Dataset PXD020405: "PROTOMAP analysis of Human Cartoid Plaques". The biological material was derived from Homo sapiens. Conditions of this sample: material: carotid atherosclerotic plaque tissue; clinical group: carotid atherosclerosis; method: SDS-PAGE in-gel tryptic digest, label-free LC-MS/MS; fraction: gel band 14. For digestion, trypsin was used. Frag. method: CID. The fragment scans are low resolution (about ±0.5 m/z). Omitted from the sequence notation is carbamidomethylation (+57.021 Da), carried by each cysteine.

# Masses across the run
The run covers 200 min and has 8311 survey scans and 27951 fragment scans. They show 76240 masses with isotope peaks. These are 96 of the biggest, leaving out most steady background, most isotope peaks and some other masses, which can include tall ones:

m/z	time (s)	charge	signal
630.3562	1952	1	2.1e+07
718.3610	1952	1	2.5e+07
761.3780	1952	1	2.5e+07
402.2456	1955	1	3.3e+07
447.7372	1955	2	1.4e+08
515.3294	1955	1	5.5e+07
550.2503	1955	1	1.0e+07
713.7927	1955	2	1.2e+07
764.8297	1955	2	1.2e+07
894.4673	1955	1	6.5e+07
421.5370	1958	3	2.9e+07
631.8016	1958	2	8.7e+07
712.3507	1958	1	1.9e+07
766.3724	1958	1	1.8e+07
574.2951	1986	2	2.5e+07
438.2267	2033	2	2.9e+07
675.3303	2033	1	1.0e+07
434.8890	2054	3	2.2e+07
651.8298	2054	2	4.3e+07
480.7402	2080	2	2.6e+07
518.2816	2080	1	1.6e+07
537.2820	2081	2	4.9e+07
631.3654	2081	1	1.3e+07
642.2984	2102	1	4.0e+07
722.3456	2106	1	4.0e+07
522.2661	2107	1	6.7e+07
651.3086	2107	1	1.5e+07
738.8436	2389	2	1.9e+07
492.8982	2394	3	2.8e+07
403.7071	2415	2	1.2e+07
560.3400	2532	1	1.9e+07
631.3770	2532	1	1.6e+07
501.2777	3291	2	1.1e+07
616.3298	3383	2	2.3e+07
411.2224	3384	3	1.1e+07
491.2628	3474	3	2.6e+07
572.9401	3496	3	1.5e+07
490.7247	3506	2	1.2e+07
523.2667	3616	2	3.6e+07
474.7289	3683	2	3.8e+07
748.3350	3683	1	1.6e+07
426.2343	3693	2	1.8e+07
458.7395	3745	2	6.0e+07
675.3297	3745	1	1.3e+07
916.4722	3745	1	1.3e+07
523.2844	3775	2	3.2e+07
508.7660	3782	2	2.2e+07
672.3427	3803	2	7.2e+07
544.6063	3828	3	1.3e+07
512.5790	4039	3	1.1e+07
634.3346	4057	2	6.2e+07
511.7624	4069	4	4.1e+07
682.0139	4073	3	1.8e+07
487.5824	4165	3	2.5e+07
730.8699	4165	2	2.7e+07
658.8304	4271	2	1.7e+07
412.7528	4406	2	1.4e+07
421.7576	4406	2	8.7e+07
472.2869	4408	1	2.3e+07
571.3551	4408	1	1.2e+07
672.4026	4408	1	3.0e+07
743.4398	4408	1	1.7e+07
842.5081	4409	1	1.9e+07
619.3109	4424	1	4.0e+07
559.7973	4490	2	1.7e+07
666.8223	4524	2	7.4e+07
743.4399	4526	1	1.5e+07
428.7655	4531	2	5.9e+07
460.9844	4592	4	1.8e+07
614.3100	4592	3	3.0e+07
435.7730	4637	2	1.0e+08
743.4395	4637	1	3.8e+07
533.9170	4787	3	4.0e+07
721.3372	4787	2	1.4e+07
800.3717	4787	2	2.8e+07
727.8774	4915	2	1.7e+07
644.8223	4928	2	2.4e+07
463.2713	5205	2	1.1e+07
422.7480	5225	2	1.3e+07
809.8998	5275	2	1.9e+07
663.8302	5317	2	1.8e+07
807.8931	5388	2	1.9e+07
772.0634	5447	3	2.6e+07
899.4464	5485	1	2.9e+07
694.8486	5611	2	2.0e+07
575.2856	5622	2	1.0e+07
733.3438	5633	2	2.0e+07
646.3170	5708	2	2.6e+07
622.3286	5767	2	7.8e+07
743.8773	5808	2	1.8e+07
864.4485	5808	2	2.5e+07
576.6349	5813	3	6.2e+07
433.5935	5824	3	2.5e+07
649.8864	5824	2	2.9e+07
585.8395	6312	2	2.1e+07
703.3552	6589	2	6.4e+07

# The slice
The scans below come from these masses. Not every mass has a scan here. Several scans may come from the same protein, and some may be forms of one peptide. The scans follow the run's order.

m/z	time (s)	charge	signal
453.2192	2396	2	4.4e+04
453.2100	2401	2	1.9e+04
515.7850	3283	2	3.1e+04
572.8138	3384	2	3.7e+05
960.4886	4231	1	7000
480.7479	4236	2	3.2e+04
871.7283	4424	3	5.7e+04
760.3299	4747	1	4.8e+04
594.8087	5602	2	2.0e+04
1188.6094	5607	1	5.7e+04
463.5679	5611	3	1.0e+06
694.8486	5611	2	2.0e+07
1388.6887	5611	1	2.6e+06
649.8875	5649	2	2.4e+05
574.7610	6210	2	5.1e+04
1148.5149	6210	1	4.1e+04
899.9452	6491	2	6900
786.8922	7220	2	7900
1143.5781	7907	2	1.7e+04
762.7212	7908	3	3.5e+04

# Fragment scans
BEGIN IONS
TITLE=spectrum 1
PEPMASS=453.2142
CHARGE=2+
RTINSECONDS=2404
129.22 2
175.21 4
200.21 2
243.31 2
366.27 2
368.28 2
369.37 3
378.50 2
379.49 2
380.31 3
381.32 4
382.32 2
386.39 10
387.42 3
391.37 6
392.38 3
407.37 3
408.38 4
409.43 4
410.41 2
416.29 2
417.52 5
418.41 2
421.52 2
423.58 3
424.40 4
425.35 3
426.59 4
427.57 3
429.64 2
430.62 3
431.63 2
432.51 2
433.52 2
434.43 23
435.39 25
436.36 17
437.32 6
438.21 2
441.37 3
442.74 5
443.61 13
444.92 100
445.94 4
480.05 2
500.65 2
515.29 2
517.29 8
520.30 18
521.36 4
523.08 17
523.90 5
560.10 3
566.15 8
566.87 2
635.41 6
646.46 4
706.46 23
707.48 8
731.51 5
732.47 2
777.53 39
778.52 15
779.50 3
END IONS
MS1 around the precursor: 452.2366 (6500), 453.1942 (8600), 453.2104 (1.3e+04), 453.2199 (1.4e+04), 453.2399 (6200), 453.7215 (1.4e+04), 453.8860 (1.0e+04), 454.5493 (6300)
Sequence: KAADEDEK
P(correct): 0.99
Peaks accounted for:
  391.37 y3
  520.30 y4
  635.41 y5
  706.46 y6
  777.53 y7
  386.39 b4
  129.22 y1-H2O
  369.37 b4-NH3
  243.31 a3
  731.51 a7
  387.42 b4 isotope
  521.36 y4 isotope
  707.48 y6 isotope
  778.52 y7 isotope

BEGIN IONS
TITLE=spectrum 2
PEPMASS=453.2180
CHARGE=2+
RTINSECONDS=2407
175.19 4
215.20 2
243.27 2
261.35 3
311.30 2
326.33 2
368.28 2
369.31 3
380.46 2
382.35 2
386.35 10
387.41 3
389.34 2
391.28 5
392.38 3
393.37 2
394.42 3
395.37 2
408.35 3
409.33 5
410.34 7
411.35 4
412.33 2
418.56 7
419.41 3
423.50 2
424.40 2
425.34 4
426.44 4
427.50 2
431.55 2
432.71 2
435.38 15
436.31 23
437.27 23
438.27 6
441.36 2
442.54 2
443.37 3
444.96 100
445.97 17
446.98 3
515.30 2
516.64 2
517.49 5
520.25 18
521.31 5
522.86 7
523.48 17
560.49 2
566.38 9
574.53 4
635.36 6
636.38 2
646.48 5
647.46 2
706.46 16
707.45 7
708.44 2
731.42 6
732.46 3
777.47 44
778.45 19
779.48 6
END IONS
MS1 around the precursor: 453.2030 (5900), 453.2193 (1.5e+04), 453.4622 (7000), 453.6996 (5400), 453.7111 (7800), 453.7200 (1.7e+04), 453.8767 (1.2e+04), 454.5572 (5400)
The same precursor as scan 1 and at about the same time. Shared peaks include that scan's b4, y3, y4, y5, y6 and y7.
Sequence: KAADEDEK
P(correct): 0.90
Peaks accounted for:
  391.28 y3
  520.25 y4
  635.36 y5
  706.46 y6
  777.47 y7
  386.35 b4
  515.30 b5
  368.28 b4-H2O
  369.31 b4-NH3
  243.27 a3
  387.41 b4 isotope
  521.31 y4 isotope
  636.38 y5 isotope
  707.45 y6 isotope
  778.45 y7 isotope

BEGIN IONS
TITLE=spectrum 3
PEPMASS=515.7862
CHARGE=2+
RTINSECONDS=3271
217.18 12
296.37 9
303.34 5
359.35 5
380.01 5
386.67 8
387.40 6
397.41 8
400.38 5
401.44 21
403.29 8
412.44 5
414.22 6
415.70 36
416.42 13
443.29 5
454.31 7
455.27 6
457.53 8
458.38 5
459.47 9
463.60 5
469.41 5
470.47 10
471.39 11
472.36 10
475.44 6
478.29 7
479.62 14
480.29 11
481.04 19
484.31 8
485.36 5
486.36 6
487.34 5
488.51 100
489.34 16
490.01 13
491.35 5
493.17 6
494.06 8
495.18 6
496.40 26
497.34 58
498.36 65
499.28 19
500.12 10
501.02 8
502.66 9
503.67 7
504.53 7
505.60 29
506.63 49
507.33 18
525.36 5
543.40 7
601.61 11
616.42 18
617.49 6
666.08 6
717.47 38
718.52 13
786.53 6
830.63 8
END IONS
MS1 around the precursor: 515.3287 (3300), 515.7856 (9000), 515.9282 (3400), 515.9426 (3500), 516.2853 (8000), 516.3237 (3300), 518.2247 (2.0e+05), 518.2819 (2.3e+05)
Sequence: LSITQGQQR
P(correct): 0.99
Peaks accounted for:
  303.34 y2
  488.51 y4
  616.42 y5
  717.47 y6
  830.63 y7
  459.47 y8(2+)
  543.40 b5
  471.39 y4-NH3
  296.37 b3-H2O
  397.41 b4-H2O
  525.36 b5-H2O
  415.70 y7(2+) or b4
  506.63 parent-H2O(2+)
  489.34 y4 isotope
  617.49 y5 isotope
  718.52 y6 isotope

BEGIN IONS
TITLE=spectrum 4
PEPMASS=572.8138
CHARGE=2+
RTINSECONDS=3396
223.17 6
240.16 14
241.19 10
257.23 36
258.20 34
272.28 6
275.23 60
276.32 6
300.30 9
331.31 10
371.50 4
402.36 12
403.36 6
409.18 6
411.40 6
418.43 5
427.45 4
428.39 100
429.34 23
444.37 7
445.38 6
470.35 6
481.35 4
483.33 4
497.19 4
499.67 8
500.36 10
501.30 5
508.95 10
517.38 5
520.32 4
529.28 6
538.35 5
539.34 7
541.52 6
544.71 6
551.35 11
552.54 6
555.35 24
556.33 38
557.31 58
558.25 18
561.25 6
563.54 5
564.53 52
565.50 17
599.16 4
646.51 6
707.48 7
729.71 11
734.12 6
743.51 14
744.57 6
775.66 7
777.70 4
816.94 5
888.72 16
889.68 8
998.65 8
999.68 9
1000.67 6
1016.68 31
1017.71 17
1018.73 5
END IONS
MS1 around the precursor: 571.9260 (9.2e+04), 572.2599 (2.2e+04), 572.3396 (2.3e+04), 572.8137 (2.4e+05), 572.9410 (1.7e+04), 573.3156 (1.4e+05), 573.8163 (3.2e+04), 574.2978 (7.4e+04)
Sequence: KQLEEDIAAK
P(correct): 0.99
Peaks accounted for:
  402.36 y4
  517.38 y5
  646.51 y6
  775.66 y7
  888.72 y8
  1016.68 y9
  508.95 y9(2+)
  257.23 b2
  743.51 b6
  272.28 y3-NH3
  999.68 y9-NH3
  240.16 b2-NH3
  481.35 b4-H2O
  744.57 b6 isotope
  889.68 y8 isotope
  1000.67 y9-NH3 isotope
  1017.71 y9 isotope

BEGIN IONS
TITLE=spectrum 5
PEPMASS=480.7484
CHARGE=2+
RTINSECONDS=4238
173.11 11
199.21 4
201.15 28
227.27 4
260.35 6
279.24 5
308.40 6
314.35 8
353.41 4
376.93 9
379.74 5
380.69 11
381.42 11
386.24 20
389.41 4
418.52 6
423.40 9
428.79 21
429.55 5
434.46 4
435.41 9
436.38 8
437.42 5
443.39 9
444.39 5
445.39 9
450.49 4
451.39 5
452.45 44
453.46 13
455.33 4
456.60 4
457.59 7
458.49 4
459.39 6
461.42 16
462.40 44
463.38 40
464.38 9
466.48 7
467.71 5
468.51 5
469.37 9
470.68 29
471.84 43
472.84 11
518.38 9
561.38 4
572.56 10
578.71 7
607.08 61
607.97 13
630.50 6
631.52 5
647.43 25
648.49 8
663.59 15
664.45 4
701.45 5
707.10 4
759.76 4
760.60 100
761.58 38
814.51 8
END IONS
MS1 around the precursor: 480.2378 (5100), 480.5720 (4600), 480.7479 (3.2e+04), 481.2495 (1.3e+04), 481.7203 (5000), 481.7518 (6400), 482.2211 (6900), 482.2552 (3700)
Sequence: AELEEELK
P(correct): 0.99
Peaks accounted for:
  260.35 y2
  389.41 y3
  518.38 y4
  647.43 y5
  760.60 y6
  445.39 y7(2+)
  201.15 b2
  314.35 b3
  443.39 b4
  701.45 b6
  814.51 b7
  630.50 y5-NH3
  173.11 a2
  471.84 parent-H2O(2+)
  648.49 y5 isotope
  761.58 y6 isotope

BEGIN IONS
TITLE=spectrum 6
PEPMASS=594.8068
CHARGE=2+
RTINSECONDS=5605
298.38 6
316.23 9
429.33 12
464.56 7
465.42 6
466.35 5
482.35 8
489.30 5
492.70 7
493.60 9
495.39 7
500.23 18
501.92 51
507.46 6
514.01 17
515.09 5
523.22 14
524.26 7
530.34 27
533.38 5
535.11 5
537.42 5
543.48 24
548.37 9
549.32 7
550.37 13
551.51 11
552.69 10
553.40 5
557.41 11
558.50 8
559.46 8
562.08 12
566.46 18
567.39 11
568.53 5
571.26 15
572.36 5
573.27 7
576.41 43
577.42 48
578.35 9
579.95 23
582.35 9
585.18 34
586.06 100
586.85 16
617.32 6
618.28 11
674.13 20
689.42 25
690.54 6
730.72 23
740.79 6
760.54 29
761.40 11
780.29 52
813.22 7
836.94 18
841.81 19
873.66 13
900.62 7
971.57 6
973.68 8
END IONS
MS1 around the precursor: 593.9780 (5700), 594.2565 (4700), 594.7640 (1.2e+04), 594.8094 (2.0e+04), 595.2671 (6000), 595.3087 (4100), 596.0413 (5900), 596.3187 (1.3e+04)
Sequence: DSLLAAEEAAAK
P(correct): 0.99
Peaks accounted for:
  489.30 y5
  618.28 y6
  689.42 y7
  760.54 y8
  873.66 y9
  537.42 y11(2+)
  316.23 b3
  429.33 b4
  500.23 b5
  571.26 b6
  900.62 b9
  971.57 b10
  298.38 b3-H2O
  482.35 b5-H2O
  553.40 b6-H2O
  586.06 parent-H2O(2+)
  572.36 b6 isotope
  690.54 y7 isotope
  761.40 y8 isotope

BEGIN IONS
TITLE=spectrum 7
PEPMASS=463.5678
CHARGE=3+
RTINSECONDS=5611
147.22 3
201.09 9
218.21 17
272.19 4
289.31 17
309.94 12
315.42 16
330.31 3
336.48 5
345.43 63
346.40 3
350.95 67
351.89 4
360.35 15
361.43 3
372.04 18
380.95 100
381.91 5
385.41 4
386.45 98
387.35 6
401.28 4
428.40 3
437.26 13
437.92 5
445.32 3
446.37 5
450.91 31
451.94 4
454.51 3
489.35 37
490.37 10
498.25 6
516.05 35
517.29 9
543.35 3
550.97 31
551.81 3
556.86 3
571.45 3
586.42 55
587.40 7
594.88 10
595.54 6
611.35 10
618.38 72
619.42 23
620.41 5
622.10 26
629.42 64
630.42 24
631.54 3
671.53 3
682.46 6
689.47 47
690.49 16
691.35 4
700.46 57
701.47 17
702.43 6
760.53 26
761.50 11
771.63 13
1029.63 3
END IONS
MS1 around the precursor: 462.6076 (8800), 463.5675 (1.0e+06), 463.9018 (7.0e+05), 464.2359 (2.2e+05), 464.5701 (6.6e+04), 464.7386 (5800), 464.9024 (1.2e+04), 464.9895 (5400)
Relative to scan 6, the neutral mass is about 200.08 Da heavier. Shared peaks include that scan's y5, y6, y7 and y8. Moved by the same mass: that scan's b4 to 629.42 (b6 here), b5 to 700.46 (b7 here), b6 to 771.63 (b8 here).
Sequence: AEDSLLAAEEAAAK
P(correct): 0.99
Peaks accounted for:
  147.22 y1
  218.21 y2
  289.31 y3
  360.35 y4
  489.35 y5
  618.38 y6
  309.94 y6(2+)
  689.47 y7
  345.43 y7(2+)
  760.53 y8
  380.95 y8(2+)
  437.26 y9(2+)
  594.88 y12(2+)
  201.09 b2
  629.42 b6
  315.42 b6(2+)
  700.46 b7
  350.95 b7(2+)
  771.63 b8
  386.45 b8(2+)
  450.91 b9(2+)
  1029.63 b10
  550.97 b11(2+)
  586.42 b12(2+)
  622.10 b13(2+)
  428.40 y9-H2O(2+)
  498.25 b5-H2O
  611.35 b6-H2O
  682.46 b7-H2O
  361.43 y4 isotope
  490.37 y5 isotope
  619.42 y6 isotope
  630.42 b6 isotope
  690.49 y7 isotope
  701.47 b7 isotope
  761.50 y8 isotope

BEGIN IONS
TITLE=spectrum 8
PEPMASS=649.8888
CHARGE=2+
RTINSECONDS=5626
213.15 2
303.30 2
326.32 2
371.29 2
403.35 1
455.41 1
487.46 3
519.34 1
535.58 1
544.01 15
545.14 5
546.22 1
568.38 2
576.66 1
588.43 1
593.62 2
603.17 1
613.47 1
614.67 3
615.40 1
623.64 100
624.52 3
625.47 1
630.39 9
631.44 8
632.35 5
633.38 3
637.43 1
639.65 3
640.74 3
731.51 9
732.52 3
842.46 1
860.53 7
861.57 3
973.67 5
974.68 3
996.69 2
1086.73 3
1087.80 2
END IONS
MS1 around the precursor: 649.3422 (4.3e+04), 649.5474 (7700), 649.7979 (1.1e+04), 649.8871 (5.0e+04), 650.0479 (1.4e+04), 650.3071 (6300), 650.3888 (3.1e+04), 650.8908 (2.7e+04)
Sequence: ILVELADEKIR
P(correct): 0.70
Next best: IVLELADEKIR, probability 0.20
The peaks leave doubt about the order of one residue pair.
Peaks accounted for under the best match:
  731.51 y6
  973.67 y8
  487.46 y8(2+)
  593.62 y10(2+)
  326.32 b3
  455.41 b4
  639.65 b6
  732.52 y6 isotope
  974.68 y8 isotope

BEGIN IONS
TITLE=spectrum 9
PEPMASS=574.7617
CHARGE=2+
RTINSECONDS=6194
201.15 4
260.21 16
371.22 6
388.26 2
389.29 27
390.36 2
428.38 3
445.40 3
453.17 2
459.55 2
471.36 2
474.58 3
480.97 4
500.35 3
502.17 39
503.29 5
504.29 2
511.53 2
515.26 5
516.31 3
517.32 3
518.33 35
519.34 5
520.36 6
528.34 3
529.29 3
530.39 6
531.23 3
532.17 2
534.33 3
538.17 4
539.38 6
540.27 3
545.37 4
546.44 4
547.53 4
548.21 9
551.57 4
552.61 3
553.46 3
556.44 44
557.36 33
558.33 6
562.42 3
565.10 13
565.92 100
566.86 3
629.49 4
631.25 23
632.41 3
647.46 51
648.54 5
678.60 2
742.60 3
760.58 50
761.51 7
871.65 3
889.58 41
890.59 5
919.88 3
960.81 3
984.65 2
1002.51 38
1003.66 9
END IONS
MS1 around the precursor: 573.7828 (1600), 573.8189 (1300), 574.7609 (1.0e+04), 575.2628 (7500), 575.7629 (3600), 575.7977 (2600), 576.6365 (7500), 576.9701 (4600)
Relative to scan 5, the neutral mass is about 188.03 Da heavier. Shared peaks include scan 5's y4, y5 and y6. Moved by the same mass: scan 5's b3 to 502.17 (b4 here), b4 to 631.25 (b5 here), b7 to 1002.51 (b8 here).
Sequence: (fo)-CAELEEELK
P(correct): 0.90
Peaks accounted for:
  518.33 y4
  647.46 y5
  760.58 y6
  889.58 y7
  502.17 b4
  631.25 b5
  1002.51 b8
  500.35 y4-H2O
  629.49 y5-H2O
  984.65 b8-H2O
  260.21 b2 or y2
  389.29 y3 or b3
  565.92 parent-H2O(2+)
  503.29 b4 isotope
  519.34 y4 isotope
  632.41 b5 isotope
  648.54 y5 isotope
  761.51 y6 isotope
  890.59 y7 isotope
  1003.66 b8 isotope

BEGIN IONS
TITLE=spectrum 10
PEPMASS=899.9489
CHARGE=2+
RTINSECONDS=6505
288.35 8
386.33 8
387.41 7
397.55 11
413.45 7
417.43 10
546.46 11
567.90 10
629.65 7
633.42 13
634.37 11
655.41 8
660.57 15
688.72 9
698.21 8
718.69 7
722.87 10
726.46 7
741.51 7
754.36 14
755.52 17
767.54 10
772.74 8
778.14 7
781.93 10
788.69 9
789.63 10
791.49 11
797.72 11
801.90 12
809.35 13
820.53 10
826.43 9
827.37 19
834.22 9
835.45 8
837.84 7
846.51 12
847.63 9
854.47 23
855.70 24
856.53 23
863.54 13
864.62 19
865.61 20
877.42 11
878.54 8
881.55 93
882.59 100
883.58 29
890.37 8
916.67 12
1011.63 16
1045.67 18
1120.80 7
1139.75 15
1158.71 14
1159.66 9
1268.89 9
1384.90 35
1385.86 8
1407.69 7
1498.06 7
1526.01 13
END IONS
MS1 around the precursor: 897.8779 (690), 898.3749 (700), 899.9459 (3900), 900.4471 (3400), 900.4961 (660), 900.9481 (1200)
Sequence: TLSLPELEQQQEQQQ
P(correct): 0.99
Peaks accounted for:
  660.57 y5
  788.69 y6
  916.67 y7
  1045.67 y8
  1158.71 y9
  1384.90 y11
  1498.06 y12
  1011.63 b9
  1139.75 b10
  386.33 y3-NH3
  397.55 b4-H2O
  865.61 b8-H2O
  726.46 a7
  1159.66 y9 isotope
  1385.86 y11 isotope

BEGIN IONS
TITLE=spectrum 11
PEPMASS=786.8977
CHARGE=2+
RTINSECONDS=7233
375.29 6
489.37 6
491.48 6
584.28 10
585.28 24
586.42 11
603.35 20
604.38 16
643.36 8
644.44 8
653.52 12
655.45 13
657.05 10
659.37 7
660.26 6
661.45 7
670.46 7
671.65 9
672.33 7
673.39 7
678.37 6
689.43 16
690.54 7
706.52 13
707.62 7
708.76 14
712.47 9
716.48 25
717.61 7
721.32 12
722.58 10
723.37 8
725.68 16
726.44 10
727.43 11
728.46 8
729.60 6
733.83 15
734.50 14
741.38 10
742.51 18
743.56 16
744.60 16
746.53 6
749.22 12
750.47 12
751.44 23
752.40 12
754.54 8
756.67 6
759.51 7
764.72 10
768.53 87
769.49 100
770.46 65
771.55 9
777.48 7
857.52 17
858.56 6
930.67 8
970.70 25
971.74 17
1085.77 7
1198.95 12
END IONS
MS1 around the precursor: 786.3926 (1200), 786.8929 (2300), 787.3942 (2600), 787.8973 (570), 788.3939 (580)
Sequence: EISPDTTLLDLQNN
P(correct): 0.45
Next best: other, probability 0.55
Peaks accounted for:
  375.29 y3
  603.35 y5
  716.48 y6
  930.67 y8
  643.36 b6
  744.60 b7
  857.52 b8
  970.70 b9
  1085.77 b10
  1198.95 b11
  717.61 y6 isotope
  858.56 b8 isotope
  971.74 b9 isotope

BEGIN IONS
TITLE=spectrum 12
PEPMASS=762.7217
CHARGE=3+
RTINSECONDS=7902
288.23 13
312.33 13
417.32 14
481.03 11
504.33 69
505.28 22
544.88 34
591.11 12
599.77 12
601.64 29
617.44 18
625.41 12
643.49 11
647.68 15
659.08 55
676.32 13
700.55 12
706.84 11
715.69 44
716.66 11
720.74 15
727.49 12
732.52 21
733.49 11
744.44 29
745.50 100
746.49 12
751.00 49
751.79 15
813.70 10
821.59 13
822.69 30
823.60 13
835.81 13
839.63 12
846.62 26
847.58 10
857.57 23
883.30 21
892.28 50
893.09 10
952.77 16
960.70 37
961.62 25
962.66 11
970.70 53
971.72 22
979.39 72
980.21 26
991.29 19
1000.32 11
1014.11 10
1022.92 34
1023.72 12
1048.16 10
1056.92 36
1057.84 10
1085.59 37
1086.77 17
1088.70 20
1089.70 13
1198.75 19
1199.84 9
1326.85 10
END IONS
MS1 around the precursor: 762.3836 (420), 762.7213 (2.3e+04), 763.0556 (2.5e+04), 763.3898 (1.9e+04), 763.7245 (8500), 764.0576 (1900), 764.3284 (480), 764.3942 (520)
Sequence: EISPDTTLLDLQNNDISELR
P(correct): 0.99
Peaks accounted for:
  288.23 y2
  417.32 y3
  504.33 y4
  617.44 y5
  732.52 y6
  846.62 y7
  960.70 y8
  481.03 y8(2+)
  1088.70 y9
  544.88 y9(2+)
  601.64 y10(2+)
  659.08 y11(2+)
  715.69 y12(2+)
  822.69 y14(2+)
  979.39 y17(2+)
  1022.92 y18(2+)
  643.49 b6
  744.44 b7
  857.57 b8
  970.70 b9
  1085.59 b10
  1198.75 b11
  1326.85 b12
  835.81 b15(2+)
  892.28 b16(2+)
  1000.32 b18(2+)
  1056.92 b19(2+)
  312.33 b3-H2O
  625.41 b6-H2O
  839.63 b8-H2O
  591.11 b11-H2O(2+)
  883.30 b16-H2O(2+)
  991.29 b18-H2O(2+)
  505.28 y4 isotope
  733.49 y6 isotope
  847.58 y7 isotope
  961.62 y8 isotope
  971.72 b9 isotope
  1086.77 b10 isotope
  1089.70 y9 isotope
  1199.84 b11 isotope

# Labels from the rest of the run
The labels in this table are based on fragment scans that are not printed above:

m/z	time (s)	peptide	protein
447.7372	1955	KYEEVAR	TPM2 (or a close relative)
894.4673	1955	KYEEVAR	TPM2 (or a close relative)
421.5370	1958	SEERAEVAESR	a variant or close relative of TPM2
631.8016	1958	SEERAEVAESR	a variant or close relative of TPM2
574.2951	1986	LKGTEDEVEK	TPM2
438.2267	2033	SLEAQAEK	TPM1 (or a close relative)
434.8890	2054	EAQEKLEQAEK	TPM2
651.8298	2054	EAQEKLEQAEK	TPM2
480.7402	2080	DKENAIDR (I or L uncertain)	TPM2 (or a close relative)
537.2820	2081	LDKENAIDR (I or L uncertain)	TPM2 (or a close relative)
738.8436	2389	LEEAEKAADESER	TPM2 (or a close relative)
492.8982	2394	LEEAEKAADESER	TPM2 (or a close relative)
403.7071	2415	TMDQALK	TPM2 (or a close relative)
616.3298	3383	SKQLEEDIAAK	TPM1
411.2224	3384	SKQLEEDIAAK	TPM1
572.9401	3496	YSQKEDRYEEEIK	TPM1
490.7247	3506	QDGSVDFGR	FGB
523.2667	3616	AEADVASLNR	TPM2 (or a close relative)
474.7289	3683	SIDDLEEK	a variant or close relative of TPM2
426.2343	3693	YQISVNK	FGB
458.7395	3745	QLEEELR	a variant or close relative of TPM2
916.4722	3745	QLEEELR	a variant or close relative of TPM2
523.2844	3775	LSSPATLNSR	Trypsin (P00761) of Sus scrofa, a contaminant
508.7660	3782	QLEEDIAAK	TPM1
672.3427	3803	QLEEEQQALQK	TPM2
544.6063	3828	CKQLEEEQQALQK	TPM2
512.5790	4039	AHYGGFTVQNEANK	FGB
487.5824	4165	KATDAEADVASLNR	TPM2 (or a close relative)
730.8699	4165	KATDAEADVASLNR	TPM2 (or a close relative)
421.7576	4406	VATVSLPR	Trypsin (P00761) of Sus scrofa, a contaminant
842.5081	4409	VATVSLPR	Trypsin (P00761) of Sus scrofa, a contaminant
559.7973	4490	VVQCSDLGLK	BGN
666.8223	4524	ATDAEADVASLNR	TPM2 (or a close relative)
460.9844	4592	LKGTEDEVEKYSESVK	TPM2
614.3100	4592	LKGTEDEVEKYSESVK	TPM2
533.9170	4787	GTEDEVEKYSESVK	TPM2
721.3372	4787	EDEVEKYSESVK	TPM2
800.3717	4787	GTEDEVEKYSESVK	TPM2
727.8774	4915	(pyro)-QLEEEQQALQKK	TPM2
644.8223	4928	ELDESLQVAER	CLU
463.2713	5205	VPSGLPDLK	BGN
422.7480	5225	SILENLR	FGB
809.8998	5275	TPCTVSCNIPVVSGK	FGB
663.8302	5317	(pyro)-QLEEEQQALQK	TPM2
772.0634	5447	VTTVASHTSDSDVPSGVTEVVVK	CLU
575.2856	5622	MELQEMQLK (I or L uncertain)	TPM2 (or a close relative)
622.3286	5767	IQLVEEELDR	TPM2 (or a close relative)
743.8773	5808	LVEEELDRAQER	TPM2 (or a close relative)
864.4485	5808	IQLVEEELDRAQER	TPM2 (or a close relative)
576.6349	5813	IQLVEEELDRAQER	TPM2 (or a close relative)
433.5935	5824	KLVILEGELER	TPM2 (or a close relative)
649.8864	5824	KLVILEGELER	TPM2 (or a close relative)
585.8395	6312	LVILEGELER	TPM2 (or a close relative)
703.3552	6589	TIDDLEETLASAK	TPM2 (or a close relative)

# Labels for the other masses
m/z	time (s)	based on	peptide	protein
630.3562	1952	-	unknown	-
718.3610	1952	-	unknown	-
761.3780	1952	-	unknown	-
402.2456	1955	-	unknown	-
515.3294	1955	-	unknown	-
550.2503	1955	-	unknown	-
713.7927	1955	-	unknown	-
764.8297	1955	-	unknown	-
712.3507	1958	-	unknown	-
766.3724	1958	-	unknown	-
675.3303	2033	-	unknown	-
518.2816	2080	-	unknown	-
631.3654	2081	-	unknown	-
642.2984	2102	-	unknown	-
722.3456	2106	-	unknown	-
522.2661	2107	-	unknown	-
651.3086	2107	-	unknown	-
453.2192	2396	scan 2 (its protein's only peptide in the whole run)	KAADEDEK	ATF7 (rests on one peptide)
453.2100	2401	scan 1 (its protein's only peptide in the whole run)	KAADEDEK	ATF7 (rests on one peptide)
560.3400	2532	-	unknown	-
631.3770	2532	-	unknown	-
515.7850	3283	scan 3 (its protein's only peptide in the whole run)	LSITQGQQR	PILRA (rests on one peptide)
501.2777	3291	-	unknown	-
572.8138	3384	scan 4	KQLEEDIAAK	TPM1
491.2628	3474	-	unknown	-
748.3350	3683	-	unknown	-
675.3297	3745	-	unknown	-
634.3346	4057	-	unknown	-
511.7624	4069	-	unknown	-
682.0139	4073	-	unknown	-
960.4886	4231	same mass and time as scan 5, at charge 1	AELEEELK	TPM1 (or a close relative)
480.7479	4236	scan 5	AELEEELK	TPM1 (or a close relative)
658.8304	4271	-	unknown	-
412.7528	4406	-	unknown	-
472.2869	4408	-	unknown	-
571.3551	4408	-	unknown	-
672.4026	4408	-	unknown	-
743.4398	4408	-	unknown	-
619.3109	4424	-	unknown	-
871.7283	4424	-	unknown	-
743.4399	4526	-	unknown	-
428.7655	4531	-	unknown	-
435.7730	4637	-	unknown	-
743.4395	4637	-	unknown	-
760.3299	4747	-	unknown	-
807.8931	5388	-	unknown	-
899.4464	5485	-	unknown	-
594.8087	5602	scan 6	DSLLAAEEAAAK	TPM1
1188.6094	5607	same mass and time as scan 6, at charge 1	DSLLAAEEAAAK	TPM1
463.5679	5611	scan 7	AEDSLLAAEEAAAK	TPM1
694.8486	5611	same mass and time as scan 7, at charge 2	AEDSLLAAEEAAAK	TPM1
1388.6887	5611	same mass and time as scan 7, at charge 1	AEDSLLAAEEAAAK	TPM1
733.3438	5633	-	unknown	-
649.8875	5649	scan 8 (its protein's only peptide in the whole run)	ILVELADEKIR (uncertain)	CCDC185, if the peptide is right (rests on one peptide)
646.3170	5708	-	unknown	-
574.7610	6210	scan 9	(fo)-CAELEEELK	TPM1
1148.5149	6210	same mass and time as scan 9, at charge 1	(fo)-CAELEEELK	TPM1
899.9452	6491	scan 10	TLSLPELEQQQEQQQ	APOA4
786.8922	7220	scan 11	EISPDTTLLDLQNN (only a guess)	BGN, if the peptide is right
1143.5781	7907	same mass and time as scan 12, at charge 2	EISPDTTLLDLQNNDISELR	BGN
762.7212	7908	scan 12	EISPDTTLLDLQNNDISELR	BGN

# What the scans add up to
- Scans 4, 6 and 7: 3 peptides of Isoform 6 of Tropomyosin alpha-1 chain (TPM1, P09493-6). These scans cover residues 37-46 and 67-80 of its 284 residues.
- Scans 5 and 9: 2 peptides of Tropomyosin alpha-1 chain (TPM1, P09493). These scans cover residues 190-198 of its 284 residues. 1 of the peptides could also come from a close relative.